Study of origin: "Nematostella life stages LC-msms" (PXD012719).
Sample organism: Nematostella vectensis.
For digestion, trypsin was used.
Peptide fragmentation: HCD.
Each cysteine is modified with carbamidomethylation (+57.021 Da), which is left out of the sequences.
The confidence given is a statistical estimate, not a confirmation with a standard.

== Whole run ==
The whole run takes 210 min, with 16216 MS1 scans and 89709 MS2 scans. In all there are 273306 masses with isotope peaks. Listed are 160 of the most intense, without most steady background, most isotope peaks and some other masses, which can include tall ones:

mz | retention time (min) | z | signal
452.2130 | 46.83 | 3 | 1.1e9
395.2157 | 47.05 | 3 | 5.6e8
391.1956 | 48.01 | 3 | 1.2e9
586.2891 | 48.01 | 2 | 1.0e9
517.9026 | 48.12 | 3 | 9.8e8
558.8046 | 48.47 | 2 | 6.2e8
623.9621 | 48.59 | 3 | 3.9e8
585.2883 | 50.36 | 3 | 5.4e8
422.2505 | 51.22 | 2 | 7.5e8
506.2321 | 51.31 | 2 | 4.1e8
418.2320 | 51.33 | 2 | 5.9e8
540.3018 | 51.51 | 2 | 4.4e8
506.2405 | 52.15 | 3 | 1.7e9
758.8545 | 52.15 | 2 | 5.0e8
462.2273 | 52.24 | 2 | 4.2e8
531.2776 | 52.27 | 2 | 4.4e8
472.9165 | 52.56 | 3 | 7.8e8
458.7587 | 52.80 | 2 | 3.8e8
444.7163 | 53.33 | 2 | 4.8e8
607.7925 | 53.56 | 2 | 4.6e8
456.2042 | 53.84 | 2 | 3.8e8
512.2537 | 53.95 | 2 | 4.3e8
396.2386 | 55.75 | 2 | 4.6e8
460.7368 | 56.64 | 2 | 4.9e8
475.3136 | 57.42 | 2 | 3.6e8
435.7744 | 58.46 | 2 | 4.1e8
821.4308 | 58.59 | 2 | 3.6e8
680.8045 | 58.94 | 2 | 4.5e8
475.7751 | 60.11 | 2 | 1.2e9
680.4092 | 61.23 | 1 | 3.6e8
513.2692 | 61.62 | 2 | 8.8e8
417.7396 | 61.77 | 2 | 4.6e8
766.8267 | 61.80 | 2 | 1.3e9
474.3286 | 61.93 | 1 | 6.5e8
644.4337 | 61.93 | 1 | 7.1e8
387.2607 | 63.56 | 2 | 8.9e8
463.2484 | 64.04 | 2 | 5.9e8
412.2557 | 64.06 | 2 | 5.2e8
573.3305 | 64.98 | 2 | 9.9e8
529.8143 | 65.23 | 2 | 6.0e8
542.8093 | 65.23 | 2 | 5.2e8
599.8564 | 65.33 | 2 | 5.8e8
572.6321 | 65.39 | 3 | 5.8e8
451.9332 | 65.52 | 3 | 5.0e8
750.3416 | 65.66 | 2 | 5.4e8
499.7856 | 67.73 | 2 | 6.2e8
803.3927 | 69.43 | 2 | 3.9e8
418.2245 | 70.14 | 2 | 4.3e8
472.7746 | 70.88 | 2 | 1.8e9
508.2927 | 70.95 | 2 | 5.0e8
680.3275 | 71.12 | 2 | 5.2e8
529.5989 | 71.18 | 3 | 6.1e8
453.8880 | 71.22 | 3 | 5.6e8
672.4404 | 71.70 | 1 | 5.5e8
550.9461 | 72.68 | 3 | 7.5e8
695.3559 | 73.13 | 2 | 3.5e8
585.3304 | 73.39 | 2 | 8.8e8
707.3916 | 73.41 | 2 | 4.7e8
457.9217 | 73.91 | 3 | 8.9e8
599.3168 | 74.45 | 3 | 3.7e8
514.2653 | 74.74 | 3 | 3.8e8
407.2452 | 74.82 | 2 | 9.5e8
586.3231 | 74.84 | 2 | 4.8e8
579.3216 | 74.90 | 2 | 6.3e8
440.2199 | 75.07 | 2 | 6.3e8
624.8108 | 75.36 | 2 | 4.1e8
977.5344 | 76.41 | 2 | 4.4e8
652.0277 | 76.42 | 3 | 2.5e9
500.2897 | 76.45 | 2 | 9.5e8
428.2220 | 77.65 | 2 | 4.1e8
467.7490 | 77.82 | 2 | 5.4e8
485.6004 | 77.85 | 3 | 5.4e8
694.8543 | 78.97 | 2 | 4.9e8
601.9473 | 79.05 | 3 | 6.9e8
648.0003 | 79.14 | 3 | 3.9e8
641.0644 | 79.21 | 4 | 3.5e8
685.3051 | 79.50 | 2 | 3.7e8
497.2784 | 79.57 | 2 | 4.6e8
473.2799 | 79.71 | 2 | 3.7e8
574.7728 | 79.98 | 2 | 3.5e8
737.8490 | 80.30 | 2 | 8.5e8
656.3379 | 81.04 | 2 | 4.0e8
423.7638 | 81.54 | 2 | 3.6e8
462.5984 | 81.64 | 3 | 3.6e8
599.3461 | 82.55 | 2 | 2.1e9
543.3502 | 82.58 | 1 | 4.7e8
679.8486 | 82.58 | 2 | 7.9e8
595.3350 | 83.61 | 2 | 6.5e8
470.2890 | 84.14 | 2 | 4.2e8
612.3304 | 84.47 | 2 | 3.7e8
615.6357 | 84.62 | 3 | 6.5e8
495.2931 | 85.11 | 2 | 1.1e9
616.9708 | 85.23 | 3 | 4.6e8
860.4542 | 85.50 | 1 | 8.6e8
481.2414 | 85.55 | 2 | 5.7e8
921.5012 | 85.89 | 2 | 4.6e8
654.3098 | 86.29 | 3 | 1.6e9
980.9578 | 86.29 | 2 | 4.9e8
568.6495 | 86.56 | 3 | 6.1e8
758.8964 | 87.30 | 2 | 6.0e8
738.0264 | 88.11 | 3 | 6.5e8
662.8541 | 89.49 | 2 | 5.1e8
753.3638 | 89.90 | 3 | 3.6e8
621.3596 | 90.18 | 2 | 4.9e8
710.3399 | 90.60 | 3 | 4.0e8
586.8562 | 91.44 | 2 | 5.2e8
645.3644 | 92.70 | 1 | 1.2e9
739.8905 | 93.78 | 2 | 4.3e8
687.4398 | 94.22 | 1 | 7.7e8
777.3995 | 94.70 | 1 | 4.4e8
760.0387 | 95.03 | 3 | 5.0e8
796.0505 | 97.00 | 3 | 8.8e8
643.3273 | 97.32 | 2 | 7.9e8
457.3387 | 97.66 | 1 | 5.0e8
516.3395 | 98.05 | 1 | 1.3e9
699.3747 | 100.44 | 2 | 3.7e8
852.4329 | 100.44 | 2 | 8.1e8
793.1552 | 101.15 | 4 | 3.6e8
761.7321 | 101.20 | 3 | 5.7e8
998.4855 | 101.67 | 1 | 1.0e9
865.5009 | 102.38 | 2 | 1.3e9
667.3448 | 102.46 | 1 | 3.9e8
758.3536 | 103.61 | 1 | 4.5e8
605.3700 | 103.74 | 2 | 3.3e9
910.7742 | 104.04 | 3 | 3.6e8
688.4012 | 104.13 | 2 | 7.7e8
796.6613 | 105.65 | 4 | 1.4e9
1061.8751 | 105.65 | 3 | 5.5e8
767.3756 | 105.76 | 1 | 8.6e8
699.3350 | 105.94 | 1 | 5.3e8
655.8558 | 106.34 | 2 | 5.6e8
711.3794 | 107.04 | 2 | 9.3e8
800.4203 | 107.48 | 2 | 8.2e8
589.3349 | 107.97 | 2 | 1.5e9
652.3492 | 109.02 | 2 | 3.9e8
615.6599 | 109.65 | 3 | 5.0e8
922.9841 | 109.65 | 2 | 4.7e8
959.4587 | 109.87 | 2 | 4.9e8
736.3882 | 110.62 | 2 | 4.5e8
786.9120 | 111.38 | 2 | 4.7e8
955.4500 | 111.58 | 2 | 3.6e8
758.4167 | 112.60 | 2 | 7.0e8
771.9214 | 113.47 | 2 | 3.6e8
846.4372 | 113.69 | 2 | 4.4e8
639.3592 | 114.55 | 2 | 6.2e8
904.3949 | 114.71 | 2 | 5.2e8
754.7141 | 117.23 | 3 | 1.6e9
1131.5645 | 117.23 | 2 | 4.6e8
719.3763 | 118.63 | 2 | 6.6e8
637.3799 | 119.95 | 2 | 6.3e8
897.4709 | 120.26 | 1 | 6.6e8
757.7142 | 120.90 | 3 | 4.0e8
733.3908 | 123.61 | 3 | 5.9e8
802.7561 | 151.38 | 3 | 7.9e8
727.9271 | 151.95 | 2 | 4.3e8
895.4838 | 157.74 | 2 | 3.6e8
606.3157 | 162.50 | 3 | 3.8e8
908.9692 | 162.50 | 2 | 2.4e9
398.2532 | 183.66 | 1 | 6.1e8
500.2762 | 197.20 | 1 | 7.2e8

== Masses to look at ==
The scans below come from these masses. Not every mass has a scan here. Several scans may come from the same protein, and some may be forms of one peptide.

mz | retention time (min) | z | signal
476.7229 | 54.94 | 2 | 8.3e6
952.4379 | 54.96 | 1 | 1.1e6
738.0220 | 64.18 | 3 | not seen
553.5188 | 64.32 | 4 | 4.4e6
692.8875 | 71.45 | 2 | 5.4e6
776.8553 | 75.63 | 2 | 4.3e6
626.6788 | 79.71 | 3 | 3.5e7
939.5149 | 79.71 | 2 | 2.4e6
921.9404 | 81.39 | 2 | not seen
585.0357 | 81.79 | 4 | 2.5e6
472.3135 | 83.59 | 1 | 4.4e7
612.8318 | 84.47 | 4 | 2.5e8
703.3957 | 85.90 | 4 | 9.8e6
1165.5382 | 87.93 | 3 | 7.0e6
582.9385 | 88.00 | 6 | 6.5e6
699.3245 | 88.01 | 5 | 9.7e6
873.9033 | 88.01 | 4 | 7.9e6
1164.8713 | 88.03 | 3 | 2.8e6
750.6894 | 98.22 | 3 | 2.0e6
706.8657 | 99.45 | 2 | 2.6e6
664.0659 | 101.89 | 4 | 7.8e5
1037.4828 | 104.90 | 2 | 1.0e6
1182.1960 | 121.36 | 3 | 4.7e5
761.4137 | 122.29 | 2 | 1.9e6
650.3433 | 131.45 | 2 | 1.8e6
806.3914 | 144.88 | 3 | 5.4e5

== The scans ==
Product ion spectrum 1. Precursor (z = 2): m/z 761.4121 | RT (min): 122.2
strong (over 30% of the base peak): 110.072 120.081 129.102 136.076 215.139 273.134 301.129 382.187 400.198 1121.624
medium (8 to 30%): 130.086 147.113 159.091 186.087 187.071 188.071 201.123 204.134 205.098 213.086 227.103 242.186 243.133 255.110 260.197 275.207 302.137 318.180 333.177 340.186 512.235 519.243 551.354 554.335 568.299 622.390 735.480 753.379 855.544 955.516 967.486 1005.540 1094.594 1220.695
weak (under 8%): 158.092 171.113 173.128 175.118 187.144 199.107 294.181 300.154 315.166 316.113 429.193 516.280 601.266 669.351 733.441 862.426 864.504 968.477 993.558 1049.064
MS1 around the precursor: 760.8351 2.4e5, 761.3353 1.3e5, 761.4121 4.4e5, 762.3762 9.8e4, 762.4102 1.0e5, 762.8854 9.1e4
Candidate: not identified

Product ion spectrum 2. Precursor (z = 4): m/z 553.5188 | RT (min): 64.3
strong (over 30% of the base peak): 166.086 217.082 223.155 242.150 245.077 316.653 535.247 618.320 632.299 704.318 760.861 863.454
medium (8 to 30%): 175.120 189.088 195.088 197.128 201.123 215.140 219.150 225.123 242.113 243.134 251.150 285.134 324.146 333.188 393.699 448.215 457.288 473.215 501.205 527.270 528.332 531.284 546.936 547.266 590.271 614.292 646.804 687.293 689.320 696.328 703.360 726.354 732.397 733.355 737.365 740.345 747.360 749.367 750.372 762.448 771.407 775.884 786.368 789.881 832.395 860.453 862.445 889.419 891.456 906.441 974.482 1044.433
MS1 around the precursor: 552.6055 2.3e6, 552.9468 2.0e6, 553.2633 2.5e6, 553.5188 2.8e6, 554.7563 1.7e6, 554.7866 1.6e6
Candidate: SEFHIEADDLKGHVPSDSAR isolated at M+1
Match probability: 99%
Fragment matches:
* 175.120 = y1
* 333.188 = y3
* 448.215 = y4
* 535.247 = y5
* 632.299 = y6
* 316.653 = y6(2+)
* 217.082 = b2
* 501.205 = b4
* 614.292 = b5
* 1044.433 = b9
* 740.345 = b13(2+)
* 789.881 = b14(2+)
* 189.088 = a2
* 473.215 = a4

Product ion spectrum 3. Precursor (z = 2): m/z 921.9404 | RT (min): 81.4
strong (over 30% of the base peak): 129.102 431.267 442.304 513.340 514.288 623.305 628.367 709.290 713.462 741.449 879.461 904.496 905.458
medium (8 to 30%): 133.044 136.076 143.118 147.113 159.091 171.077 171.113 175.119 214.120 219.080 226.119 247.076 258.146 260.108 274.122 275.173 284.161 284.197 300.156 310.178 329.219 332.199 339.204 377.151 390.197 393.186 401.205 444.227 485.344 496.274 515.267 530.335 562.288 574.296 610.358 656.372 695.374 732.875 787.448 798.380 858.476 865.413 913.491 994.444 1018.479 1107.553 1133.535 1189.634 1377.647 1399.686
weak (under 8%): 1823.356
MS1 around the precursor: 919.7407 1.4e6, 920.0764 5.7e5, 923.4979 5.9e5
Candidate: GIICYQLENQPSEYK isolated at M+1
Match probability: 98%
Fragment matches:
* 147.113 = y1
* 310.178 = y2
* 623.305 = y5
* 865.413 = y7
* 994.444 = y8
* 1107.553 = y9
* 171.113 = b2
* 284.197 = b3
* 444.227 = b4
* 129.102 = y1-H2O
* 143.118 = a2
* 133.044 = C(cam) immonium
* 136.076 = Y immonium

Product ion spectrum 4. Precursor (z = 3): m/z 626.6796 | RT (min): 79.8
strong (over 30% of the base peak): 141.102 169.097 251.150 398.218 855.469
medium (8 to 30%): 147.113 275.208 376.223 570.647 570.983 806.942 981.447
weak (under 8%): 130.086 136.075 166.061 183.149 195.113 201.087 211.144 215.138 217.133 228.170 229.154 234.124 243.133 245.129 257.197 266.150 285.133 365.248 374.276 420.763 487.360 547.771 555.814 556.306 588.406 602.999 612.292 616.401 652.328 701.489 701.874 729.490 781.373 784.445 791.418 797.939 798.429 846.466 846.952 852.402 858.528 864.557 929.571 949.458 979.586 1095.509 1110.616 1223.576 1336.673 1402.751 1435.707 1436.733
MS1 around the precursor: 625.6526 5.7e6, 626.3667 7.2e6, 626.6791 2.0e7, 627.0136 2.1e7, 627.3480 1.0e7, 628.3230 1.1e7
Candidate: APPPLTNEEAELELVKK
Match probability: 99%
Fragment matches:
* 147.113 = y1
* 275.208 = y2
* 374.276 = y3
* 487.360 = y4
* 616.401 = y5
* 729.490 = y6
* 365.248 = y6(2+)
* 858.528 = y7
* 929.571 = y8
* 1402.751 = y12
* 701.874 = y12(2+)
* 806.942 = y14(2+)
* 855.469 = y15(2+)
* 570.647 = y15(3+)
* 602.999 = y16(3+)
* 169.097 = b2
* 266.150 = b3
* 949.458 = b9
* 130.086 = y1-NH3
* 257.197 = y2-H2O
* 420.763 = y7-H2O(2+)
* 797.939 = y14-H2O(2+)
* 798.429 = y14-NH3(2+)
* 846.466 = y15-H2O(2+)
* 846.952 = y15-NH3(2+)
* 141.102 = a2
* 183.149 = int. PL-CO
* 195.113 = int. PP
* 201.087 = int. EA
* 211.144 = int. PL
* 215.138 = int. LT
* 228.170 = int. VK
* 243.133 = int. EL
* 652.328 = int. PPLTNE
* 570.983 = y15(3+) 13C

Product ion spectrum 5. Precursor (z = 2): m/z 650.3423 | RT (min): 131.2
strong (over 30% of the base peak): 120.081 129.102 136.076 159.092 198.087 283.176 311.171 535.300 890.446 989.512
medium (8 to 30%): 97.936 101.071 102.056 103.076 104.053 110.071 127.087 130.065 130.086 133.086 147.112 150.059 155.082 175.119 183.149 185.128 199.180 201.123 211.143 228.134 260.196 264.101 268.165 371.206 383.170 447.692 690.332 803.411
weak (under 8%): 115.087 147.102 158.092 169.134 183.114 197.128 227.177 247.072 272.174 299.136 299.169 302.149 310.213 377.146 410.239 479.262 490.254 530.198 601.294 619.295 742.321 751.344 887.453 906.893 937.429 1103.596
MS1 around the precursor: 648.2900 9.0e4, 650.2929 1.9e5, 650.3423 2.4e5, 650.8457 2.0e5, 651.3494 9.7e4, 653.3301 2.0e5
Candidate: [+43.0058]-GPLVSLAEDDLK
Match probability: 85%
Fragment matches:
* 147.112 = y1
* 260.196 = y2
* 490.254 = y4
* 619.295 = y5
* 690.332 = y6
* 803.411 = y7
* 890.446 = y8
* 989.512 = y9
* 198.087 = b2
* 311.171 = b3
* 410.239 = b4
* 129.102 = y1-H2O
* 130.086 = y1-NH3
* 479.262 = b5-H2O
* 283.176 = a3
* 183.114 = int. SL-H2O
* 183.149 = int. PL-CO
* 185.128 = int. LA
* 201.123 = int. SL
* 211.143 = int. PL
* 310.213 = int. PLV
* 102.056 = E immonium

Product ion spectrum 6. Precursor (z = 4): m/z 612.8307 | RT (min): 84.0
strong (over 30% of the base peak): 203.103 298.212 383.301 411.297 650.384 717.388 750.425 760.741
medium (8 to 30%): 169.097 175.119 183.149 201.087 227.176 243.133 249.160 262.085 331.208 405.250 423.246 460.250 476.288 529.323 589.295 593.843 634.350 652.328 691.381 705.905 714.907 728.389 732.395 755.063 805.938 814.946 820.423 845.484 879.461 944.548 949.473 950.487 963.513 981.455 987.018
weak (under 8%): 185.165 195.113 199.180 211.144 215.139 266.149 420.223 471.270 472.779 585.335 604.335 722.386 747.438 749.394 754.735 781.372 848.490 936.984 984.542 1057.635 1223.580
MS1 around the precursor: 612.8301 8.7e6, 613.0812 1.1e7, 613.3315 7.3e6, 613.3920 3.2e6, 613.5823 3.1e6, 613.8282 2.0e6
Relative to scan 4, this peptide measures about 570.28 Da heavier. Recurring here: that scan's b2 and b3. Moved by the same mass, divided by the ion's charge: that scan's y1 to 717.388 (y6 here), y2 to 845.484 (y7 here), y3 to 944.548 (y8 here), y4 to 1057.635 (y9 here), y6(2+) to 650.384 (y11(2+) here).
Candidate: APPPLTNEEAELELVKKEEGVR
Match probability: 99%
Fragment matches:
* 175.119 = y1
* 331.208 = y3
* 460.250 = y4
* 589.295 = y5
* 717.388 = y6
* 845.484 = y7
* 423.246 = y7(2+)
* 944.548 = y8
* 472.779 = y8(2+)
* 1057.635 = y9
* 529.323 = y9(2+)
* 593.843 = y10(2+)
* 650.384 = y11(2+)
* 714.907 = y12(2+)
* 750.425 = y13(2+)
* 814.946 = y14(2+)
* 879.461 = y15(2+)
* 987.018 = y17(2+)
* 728.389 = y19(3+)
* 760.741 = y20(3+)
* 169.097 = b2
* 266.149 = b3
* 476.288 = b5
* 691.381 = b7
* 820.423 = b8
* 585.335 = y10-NH3(2+)
* 705.905 = y12-H2O(2+)
* 805.938 = y14-H2O(2+)
* 183.149 = int. PL-CO
* 195.113 = int. PP
* 201.087 = int. EA
* 211.144 = int. PL
* 215.139 = int. LT
* 243.133 = int. EL
* 405.250 = int. PPPL
* 652.328 = int. PPLTNE
Probable co-eluting peptide: TCDTITLSWK/2 at m/z 612.80, with b2 262.085, y3 420.223, y6 747.438, y7 848.490, y8 963.513

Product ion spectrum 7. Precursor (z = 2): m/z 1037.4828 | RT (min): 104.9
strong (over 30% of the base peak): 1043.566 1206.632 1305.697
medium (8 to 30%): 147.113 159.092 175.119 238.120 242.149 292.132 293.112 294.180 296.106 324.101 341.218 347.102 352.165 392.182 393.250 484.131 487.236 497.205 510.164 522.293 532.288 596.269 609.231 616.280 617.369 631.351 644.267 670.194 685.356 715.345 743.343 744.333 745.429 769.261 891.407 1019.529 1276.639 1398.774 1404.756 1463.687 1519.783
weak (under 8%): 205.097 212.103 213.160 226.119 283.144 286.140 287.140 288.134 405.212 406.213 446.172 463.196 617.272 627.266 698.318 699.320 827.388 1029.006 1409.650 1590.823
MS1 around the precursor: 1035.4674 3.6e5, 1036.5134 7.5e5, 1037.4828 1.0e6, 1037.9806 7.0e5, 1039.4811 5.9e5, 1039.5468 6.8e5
Candidate: CYCADVVYPMAIVGTAQR
Match probability: 99%
Fragment matches:
* 175.119 = y1
* 532.288 = y5
* 631.351 = y6
* 1043.566 = y10
* 522.293 = y10(2+)
* 1206.632 = y11
* 1305.697 = y12
* 1404.756 = y13
* 1519.783 = y14
* 1590.823 = y15
* 324.101 = b2
* 484.131 = b3
* 670.194 = b5
* 769.261 = b6
* 296.106 = a2
* 213.160 = int. IV
* 286.140 = int. ADV
* 341.218 = int. AIVG
* 347.102 = int. CAD
* 446.172 = int. CADV
* 510.164 = int. YCAD

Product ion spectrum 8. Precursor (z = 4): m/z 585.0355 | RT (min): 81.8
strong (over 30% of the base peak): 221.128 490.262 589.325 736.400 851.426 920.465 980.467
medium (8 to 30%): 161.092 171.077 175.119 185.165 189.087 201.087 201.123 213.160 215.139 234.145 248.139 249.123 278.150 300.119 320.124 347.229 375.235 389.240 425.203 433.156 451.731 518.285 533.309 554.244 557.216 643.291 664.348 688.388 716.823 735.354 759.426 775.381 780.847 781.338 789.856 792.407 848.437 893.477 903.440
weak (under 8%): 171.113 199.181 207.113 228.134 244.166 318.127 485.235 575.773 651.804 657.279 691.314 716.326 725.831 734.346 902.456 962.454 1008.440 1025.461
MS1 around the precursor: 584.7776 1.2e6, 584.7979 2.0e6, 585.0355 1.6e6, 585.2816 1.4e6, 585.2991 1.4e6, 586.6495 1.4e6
Candidate: QSHMTGVHFPPTEEAVAELEK
Match probability: 90%
Fragment matches:
* 389.240 = y3
* 518.285 = y4
* 589.325 = y5
* 688.388 = y6
* 759.426 = y7
* 848.437 = y15(2+)
* 1025.461 = b9
* 789.856 = b14(2+)
* 1008.440 = b9-NH3
* 651.804 = b12-H2O(2+)
* 716.326 = b13-H2O(2+)
* 716.823 = b13-NH3(2+)
* 780.847 = b14-H2O(2+)
* 781.338 = b14-NH3(2+)

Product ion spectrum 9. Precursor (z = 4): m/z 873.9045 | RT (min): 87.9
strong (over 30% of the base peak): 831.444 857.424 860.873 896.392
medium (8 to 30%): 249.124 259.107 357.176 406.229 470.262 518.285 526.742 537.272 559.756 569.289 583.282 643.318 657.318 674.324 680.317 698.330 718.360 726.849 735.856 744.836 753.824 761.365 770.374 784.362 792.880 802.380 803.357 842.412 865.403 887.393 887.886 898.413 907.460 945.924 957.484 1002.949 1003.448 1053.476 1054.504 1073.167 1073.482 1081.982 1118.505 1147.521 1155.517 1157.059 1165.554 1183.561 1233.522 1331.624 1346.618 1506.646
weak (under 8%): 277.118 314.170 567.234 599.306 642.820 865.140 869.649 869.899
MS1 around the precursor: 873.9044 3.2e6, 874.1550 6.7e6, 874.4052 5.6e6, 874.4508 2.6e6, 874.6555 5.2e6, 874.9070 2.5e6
Candidate: EFGGGHIKDELFGTNVADVCLDGYHSHMTSAK
Match probability: 99%
Fragment matches:
* 406.229 = y4
* 537.272 = y5
* 674.324 = y6
* 761.365 = y7
* 898.413 = y8
* 1118.505 = y10
* 559.756 = y10(2+)
* 1233.522 = y11
* 1346.618 = y12
* 1506.646 = y13
* 753.824 = y13(2+)
* 803.357 = y14(2+)
* 860.873 = y15(2+)
* 896.392 = y16(2+)
* 945.924 = y17(2+)
* 1002.949 = y18(2+)
* 1053.476 = y19(2+)
* 1081.982 = y20(2+)
* 1155.517 = y21(2+)
* 277.118 = b2
* 698.330 = b7
* 1183.561 = b11
* 887.393 = y16-H2O(2+)
* 887.886 = y16-NH3(2+)
* 1073.482 = y20-NH3(2+)
* 259.107 = b2-H2O
* 567.234 = b6-H2O
* 680.317 = b7-H2O
* 526.742 = b10-H2O(2+)
* 1165.554 = b11-H2O
* 583.282 = b11-H2O(2+)
* 657.318 = b12-NH3(2+)
* 735.856 = b14-H2O(2+)
* 792.880 = b15-H2O(2+)
* 842.412 = b16-H2O(2+)
* 249.124 = a2
* 869.649 = prec-NH3(4+)
* 869.899 = prec-NH3(4+) 13C
* 1003.448 = y18(2+) 13C

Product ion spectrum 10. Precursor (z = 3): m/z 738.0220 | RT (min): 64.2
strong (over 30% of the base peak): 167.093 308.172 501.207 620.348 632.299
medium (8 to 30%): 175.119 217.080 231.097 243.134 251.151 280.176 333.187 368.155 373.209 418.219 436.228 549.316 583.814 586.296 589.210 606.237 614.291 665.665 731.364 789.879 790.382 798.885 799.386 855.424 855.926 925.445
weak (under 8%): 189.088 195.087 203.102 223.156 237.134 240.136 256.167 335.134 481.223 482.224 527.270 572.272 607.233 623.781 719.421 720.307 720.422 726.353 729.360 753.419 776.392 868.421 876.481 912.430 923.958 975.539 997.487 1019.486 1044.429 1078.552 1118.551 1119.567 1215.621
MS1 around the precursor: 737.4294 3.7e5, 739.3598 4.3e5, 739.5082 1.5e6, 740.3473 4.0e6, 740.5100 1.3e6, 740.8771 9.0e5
Candidate: SEFHIEADDLKGHVPSDSAR isolated at M+2
Match probability: 99%
Fragment matches:
* 175.119 = y1
* 333.187 = y3
* 632.299 = y6
* 731.364 = y7
* 868.421 = y8
* 925.445 = y9
* 527.270 = y10(2+)
* 583.814 = y11(2+)
* 798.885 = y15(2+)
* 855.424 = y16(2+)
* 923.958 = y17(2+)
* 997.487 = y18(2+)
* 217.080 = b2
* 501.207 = b4
* 614.291 = b5
* 1044.429 = b9
* 789.879 = b14(2+)
* 189.088 = a2
* 586.296 = a5
* 790.382 = b14(2+) 13C
* 799.386 = y15(2+) 13C
* 855.926 = y16(2+) 13C

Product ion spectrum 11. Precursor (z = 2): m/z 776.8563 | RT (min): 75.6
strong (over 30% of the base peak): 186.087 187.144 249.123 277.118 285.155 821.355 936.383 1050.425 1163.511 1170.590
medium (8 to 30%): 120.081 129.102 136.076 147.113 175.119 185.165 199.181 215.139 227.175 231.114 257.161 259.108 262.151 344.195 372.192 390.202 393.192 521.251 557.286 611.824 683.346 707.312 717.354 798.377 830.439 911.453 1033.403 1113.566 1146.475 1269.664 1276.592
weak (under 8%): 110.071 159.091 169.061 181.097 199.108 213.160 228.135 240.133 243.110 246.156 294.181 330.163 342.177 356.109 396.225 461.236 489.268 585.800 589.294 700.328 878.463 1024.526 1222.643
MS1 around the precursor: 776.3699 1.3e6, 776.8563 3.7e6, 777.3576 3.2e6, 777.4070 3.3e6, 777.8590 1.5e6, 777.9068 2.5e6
Candidate: EFILNDNGEQMSR
Match probability: 99%
Fragment matches:
* 175.119 = y1
* 262.151 = y2
* 393.192 = y3
* 521.251 = y4
* 707.312 = y6
* 821.355 = y7
* 936.383 = y8
* 1050.425 = y9
* 1163.511 = y10
* 1276.592 = y11
* 277.118 = b2
* 390.202 = b3
* 1033.403 = y9-NH3
* 1146.475 = y10-NH3
* 259.108 = b2-H2O
* 372.192 = b3-H2O
* 249.123 = a2
* 199.181 = int. IL-CO
* 227.175 = int. IL
* 228.135 = int. LN
* 120.081 = F immonium
Probable co-eluting peptide: ANVVGPWIQQQGEK/2 at m/z 777.41, with y1 147.113, b2 186.087, b3 285.155, y4 461.236, y5 589.294, y6 717.354, y7 830.439, y9 1113.566, y10 1170.590, y11 1269.664

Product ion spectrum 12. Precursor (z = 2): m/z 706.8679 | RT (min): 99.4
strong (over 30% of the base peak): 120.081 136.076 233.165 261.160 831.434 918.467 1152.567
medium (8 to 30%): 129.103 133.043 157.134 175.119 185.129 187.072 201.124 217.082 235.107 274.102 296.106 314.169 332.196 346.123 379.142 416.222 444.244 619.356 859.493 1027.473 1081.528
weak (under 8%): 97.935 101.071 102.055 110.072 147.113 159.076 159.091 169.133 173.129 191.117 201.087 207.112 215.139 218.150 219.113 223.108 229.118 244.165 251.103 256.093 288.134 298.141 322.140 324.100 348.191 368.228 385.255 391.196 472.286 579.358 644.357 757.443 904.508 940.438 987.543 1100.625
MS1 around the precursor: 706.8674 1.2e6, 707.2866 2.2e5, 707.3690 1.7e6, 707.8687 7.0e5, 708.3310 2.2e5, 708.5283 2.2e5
Candidate: FIAYSPDFSPIR
Match probability: 99%
Fragment matches:
* 175.119 = y1
* 385.255 = y3
* 472.286 = y4
* 619.356 = y5
* 831.434 = y7
* 416.222 = y7(2+)
* 918.467 = y8
* 1081.528 = y9
* 1152.567 = y10
* 261.160 = b2
* 332.196 = b3
* 368.228 = y3-NH3
* 233.165 = a2
* 157.134 = int. IA-CO
* 185.129 = int. IA
* 207.112 = int. AY-CO
* 223.108 = int. YS-CO
* 235.107 = int. AY
* 251.103 = int. YS
* 322.140 = int. AYS
* 348.191 = int. IAY
* 120.081 = F immonium
* 136.076 = Y immonium

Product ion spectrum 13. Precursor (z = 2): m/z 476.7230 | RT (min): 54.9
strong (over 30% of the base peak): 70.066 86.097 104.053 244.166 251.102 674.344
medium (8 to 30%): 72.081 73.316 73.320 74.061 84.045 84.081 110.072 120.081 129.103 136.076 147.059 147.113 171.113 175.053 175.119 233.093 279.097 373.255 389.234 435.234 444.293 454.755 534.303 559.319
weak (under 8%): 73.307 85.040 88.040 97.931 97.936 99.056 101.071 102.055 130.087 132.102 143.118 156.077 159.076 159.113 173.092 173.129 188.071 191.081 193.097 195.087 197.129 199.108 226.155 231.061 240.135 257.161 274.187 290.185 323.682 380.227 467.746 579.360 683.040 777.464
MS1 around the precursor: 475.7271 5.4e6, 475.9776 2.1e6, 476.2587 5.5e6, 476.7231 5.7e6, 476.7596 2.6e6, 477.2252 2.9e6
Candidate: DYDDAVVR
Match probability: 99%
Fragment matches:
* 175.119 = y1
* 274.187 = y2
* 373.255 = y3
* 444.293 = y4
* 559.319 = y5
* 674.344 = y6
* 279.097 = b2
* 257.161 = y2-NH3
* 88.040 = a1
* 251.102 = a2
* 72.081 = V immonium
* 136.076 = Y immonium

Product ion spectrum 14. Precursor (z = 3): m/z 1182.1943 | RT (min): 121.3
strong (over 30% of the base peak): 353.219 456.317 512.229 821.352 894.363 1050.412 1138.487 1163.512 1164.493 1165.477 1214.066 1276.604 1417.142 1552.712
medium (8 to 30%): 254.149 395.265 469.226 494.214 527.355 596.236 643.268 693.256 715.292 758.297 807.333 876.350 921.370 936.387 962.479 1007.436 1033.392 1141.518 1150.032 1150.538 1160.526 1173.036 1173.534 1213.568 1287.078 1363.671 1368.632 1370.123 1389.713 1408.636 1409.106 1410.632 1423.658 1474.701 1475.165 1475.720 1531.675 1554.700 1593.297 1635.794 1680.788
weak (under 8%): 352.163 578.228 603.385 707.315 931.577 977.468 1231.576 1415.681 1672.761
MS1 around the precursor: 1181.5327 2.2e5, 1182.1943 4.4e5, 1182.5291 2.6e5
Candidate: FGFEDNPYFTNQEICKEFILNDNGEQMSR isolated at M+2
Match probability: 98%
Fragment matches:
* 707.315 = y6
* 821.352 = y7
* 936.387 = y8
* 1050.412 = y9
* 1163.512 = y10
* 1276.604 = y11
* 1423.658 = y12
* 1552.712 = y13
* 1680.788 = y14
* 977.468 = y16(2+)
* 1213.568 = y20(2+)
* 1287.078 = y21(2+)
* 1368.632 = y22(2+)
* 1417.142 = y23(2+)
* 1531.675 = y25(2+)
* 352.163 = b3
* 596.236 = b5
* 807.333 = b7
* 1033.392 = y9-NH3
* 1408.636 = y23-NH3(2+)
* 578.228 = b5-H2O
* 693.256 = b6-NH3
* 1214.066 = y20(2+) 13C

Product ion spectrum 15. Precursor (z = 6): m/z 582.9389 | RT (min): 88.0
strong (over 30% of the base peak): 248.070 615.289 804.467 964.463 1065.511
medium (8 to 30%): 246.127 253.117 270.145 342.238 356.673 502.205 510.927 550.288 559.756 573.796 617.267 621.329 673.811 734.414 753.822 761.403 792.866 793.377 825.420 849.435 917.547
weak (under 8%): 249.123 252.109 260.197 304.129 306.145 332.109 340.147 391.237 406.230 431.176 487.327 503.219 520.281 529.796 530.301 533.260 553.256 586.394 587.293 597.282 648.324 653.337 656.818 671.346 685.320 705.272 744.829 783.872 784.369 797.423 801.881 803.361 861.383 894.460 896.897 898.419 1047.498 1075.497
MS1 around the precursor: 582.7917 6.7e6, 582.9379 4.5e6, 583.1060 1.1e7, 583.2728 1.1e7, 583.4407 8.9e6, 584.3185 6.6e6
The same neutral mass as scan 9, at another charge and at about the same time. Shared peaks include that scan's y4, y8, y10(2+), y13(2+) and y14(2+).
Candidate: EFGGGHIKDELFGTNVADVCLDGYHSHMTSAK
Match probability: 90%
Fragment matches:
* 406.230 = y4
* 898.419 = y8
* 559.756 = y10(2+)
* 617.267 = y11(2+)
* 673.811 = y12(2+)
* 753.822 = y13(2+)
* 803.361 = y14(2+)
* 801.881 = b15(2+)
* 656.818 = b12-H2O(2+)
* 249.123 = a2
* 306.145 = a3

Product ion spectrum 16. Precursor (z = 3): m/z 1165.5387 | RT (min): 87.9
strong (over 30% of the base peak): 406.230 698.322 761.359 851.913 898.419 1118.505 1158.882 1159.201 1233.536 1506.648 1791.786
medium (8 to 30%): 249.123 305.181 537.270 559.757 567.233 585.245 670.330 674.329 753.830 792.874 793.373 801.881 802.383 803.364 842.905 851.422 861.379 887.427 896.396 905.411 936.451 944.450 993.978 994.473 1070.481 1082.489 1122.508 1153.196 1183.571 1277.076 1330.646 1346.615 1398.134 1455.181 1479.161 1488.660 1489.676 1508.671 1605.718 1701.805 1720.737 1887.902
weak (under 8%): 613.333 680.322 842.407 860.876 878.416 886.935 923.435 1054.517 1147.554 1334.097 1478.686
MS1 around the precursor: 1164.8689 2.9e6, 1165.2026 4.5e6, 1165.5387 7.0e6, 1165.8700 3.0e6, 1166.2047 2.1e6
Candidate: EFGGGHIKDELFGTNVADVCLDGYHSHMTSAK isolated at M+2
Match probability: 99%
Fragment matches:
* 305.181 = y3
* 406.230 = y4
* 537.270 = y5
* 674.329 = y6
* 761.359 = y7
* 898.419 = y8
* 1118.505 = y10
* 559.757 = y10(2+)
* 1233.536 = y11
* 1346.615 = y12
* 1506.648 = y13
* 753.830 = y13(2+)
* 1605.718 = y14
* 803.364 = y14(2+)
* 1720.737 = y15
* 860.876 = y15(2+)
* 1791.786 = y16
* 896.396 = y16(2+)
* 1334.097 = y24(2+)
* 1398.134 = y25(2+)
* 585.245 = b6
* 698.322 = b7
* 1070.481 = b10
* 1183.571 = b11
* 1330.646 = b12
* 801.881 = b15(2+)
* 1701.805 = b16
* 851.422 = b16(2+)
* 886.935 = b17(2+)
* 1887.902 = b18
* 944.450 = b18(2+)
* 993.978 = b19(2+)
* 1478.686 = b27(2+)
* 567.233 = b6-H2O
* 680.322 = b7-H2O
* 923.435 = b9-H2O
* 792.874 = b15-H2O(2+)
* 793.373 = b15-NH3(2+)
* 842.407 = b16-H2O(2+)
* 842.905 = b16-NH3(2+)
* 878.416 = b17-NH3(2+)
* 249.123 = a2
* 670.330 = a7
* 1158.882 = prec-H2O(3+)
* 1159.201 = prec-NH3(3+)
* 802.383 = b15(2+) 13C
* 861.379 = y15(2+) 13C
* 994.473 = b19(2+) 13C

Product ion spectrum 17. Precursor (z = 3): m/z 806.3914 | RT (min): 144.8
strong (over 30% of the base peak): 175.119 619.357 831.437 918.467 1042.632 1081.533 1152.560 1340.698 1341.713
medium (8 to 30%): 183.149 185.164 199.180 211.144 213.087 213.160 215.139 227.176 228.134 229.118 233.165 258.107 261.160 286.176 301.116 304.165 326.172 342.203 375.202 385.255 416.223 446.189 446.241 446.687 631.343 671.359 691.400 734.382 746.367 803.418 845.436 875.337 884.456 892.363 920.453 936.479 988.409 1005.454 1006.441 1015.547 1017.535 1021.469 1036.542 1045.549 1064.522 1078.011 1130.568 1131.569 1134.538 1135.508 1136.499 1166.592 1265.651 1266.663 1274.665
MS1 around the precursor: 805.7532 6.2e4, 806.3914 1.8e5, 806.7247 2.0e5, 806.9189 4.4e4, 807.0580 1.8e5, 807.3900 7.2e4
Relative to scan 12, the neutral mass is about 1004.43 Da heavier. Shared peaks include scan 12's y1, y3, y5, y7, y7(2+), y8, y9 and y10.
Candidate: NNQGYEWLFIAYSPDFSPIR
Match probability: 99%
Fragment matches:
* 175.119 = y1
* 385.255 = y3
* 619.357 = y5
* 734.382 = y6
* 831.437 = y7
* 416.223 = y7(2+)
* 918.467 = y8
* 1081.533 = y9
* 1152.560 = y10
* 1265.651 = y11
* 892.363 = b7
* 228.134 = y4-NH3(2+)
* 875.337 = b7-NH3
* 988.409 = b8-NH3
* 1266.663 = y11 13C

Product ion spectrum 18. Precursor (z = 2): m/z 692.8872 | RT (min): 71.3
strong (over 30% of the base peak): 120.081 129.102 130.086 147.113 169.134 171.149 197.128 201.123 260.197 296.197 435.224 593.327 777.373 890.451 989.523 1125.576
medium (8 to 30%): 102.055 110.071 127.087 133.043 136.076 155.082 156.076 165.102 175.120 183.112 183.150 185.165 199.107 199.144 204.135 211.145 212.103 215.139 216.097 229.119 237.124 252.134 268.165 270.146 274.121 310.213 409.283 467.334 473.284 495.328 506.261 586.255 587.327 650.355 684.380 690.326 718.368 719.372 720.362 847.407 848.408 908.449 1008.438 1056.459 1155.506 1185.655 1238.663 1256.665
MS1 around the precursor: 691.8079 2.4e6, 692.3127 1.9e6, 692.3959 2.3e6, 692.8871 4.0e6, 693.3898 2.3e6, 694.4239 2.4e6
Relative to scan 5, this peptide measures about 85.09 Da heavier. The peaks in common include that scan's y1, y2, y6, y8 and y9. Shifted by that mass: scan 5's b4 to 495.328 (b5 here).
Candidate: KGPLVSLAEDDLK
Match probability: 99%
Fragment matches:
* 147.113 = y1
* 260.197 = y2
* 690.326 = y6
* 890.451 = y8
* 989.523 = y9
* 1256.665 = y12
* 495.328 = b5
* 1125.576 = b11
* 1238.663 = b12
* 129.102 = y1-H2O
* 130.086 = y1-NH3
* 467.334 = a5
* 684.380 = prec-NH3(2+)
* 268.165 = int. GPL
* 310.213 = int. PLV
* 102.055 = E immonium

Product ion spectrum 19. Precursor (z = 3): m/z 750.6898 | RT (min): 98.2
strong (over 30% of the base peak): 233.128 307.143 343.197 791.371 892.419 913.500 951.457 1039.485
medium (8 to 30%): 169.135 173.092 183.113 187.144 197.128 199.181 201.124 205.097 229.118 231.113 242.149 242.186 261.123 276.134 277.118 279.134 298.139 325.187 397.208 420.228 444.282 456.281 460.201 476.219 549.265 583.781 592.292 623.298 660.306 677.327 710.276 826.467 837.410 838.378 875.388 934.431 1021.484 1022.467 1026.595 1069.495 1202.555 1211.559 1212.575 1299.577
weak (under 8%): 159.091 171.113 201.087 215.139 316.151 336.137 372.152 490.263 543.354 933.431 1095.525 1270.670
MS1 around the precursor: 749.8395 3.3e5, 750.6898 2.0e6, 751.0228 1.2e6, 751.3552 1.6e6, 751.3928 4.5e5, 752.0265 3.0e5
Candidate: IKFGFEDNPYFTNQEICK
Match probability: 99%
Fragment matches:
* 307.143 = y2
* 420.228 = y3
* 549.265 = y4
* 677.327 = y5
* 791.371 = y6
* 892.419 = y7
* 1039.485 = y8
* 1202.555 = y9
* 242.186 = b2
* 837.410 = b7
* 951.457 = b8
* 660.306 = y5-NH3
* 875.388 = y7-NH3
* 1021.484 = y8-H2O
* 1022.467 = y8-NH3
* 934.431 = b8-NH3
* 205.097 = int. FG
* 233.128 = int. PY-CO
* 261.123 = int. PY
* 277.118 = int. FE
* 372.152 = int. NQE

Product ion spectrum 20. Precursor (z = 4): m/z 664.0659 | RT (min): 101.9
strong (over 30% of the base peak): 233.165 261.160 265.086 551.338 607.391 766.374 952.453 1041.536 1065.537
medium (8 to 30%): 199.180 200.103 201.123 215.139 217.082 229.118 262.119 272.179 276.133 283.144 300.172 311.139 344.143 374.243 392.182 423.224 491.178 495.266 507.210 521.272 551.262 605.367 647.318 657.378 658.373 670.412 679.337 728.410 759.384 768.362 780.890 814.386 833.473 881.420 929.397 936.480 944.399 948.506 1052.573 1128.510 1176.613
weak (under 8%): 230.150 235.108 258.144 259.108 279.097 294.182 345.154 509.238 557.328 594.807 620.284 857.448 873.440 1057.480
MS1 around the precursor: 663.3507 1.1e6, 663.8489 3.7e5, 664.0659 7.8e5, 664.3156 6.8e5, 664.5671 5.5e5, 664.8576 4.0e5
Candidate: YFKPYDDFQGGFFPSEAPLHYK
Match probability: 90%
Fragment matches:
* 657.378 = y5
* 728.410 = y6
* 857.448 = y7
* 1041.536 = y9
* 521.272 = y9(2+)
* 594.807 = y10(2+)
* 311.139 = b2
* 929.397 = b7
* 283.144 = a2
Probable co-eluting peptide: FIIWSQGAFEK/2 at m/z 663.35, with b2 261.160, b3 374.243, y3 423.224, y6 679.337, y7 766.374, y8 952.453, y9 1065.537

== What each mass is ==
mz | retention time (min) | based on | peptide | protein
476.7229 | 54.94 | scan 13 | DYDDAVVR | ADF-H domain-containing protein (A7RT59)
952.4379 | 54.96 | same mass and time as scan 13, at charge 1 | DYDDAVVR | ADF-H domain-containing protein (A7RT59)
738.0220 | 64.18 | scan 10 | SEFHIEADDLKGHVPSDSAR isolated at M+2 | ADF-H domain-containing protein (A7RT59)
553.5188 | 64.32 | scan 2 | SEFHIEADDLKGHVPSDSAR isolated at M+1 | ADF-H domain-containing protein (A7RT59)
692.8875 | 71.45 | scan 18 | KGPLVSLAEDDLK | ADF-H domain-containing protein (A7RT59)
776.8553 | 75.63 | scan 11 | EFILNDNGEQMSR | Protein SET (A7RW70)
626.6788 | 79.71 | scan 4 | APPPLTNEEAELELVKK | ADF-H domain-containing protein (A7RT59)
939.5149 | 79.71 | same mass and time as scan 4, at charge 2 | APPPLTNEEAELELVKK | ADF-H domain-containing protein (A7RT59)
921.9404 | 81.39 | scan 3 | GIICYQLENQPSEYK isolated at M+1 | mRNA export factor (A7RMB7)
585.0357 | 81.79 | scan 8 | QSHMTGVHFPPTEEAVAELEK | ADF-H domain-containing protein (A7RT59)
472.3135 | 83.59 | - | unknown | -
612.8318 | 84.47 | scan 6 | APPPLTNEEAELELVKKEEGVR | ADF-H domain-containing protein (A7RT59)
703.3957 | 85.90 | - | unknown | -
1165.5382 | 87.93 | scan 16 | EFGGGHIKDELFGTNVADVCLDGYHSHMTSAK isolated at M+2 | ADF-H domain-containing protein (A7RT59)
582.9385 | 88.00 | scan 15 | EFGGGHIKDELFGTNVADVCLDGYHSHMTSAK | ADF-H domain-containing protein (A7RT59)
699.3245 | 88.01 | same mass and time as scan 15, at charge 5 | EFGGGHIKDELFGTNVADVCLDGYHSHMTSAK | ADF-H domain-containing protein (A7RT59)
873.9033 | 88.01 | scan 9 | EFGGGHIKDELFGTNVADVCLDGYHSHMTSAK | ADF-H domain-containing protein (A7RT59)
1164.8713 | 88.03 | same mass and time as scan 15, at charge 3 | EFGGGHIKDELFGTNVADVCLDGYHSHMTSAK | ADF-H domain-containing protein (A7RT59)
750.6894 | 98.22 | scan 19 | IKFGFEDNPYFTNQEICK | Protein SET (A7RW70)
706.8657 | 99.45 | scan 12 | FIAYSPDFSPIR | ADF-H domain-containing protein (A7RT59)
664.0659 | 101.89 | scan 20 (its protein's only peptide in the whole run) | YFKPYDDFQGGFFPSEAPLHYK | Large ribosomal subunit protein uL24m (A7RLR8) (rests on one peptide)
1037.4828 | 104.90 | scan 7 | CYCADVVYPMAIVGTAQR | mRNA export factor (A7RMB7)
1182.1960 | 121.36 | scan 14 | FGFEDNPYFTNQEICKEFILNDNGEQMSR isolated at M+2 | Protein SET (A7RW70)
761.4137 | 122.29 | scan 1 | unknown | -
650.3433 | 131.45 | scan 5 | [+43.0058]-GPLVSLAEDDLK | ADF-H domain-containing protein (A7RT59)
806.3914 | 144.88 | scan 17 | NNQGYEWLFIAYSPDFSPIR | ADF-H domain-containing protein (A7RT59)

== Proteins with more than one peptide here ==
- Scans 2, 4, 5, 6, 8, 9, 10, 12, 13, 15, 16, 17 and 18: 10 peptides of ADF-H domain-containing protein (NEMVEDRAFT_v1g181605, A7RT59). These scans cover residues 52-59, 77-96, 111-164, 173-193, 218-237 and 278-290 of its 348 residues.
- Scans 3 and 7: 2 peptides of mRNA export factor (NEMVEDRAFT_v1g199227, A7RMB7). These scans cover residues 142-174 of its 335 residues.
- Scans 11, 14 and 19: 3 peptides of Protein SET (NEMVEDRAFT_v1g163440, A7RW70). These scans cover residues 123-153 of its 255 residues.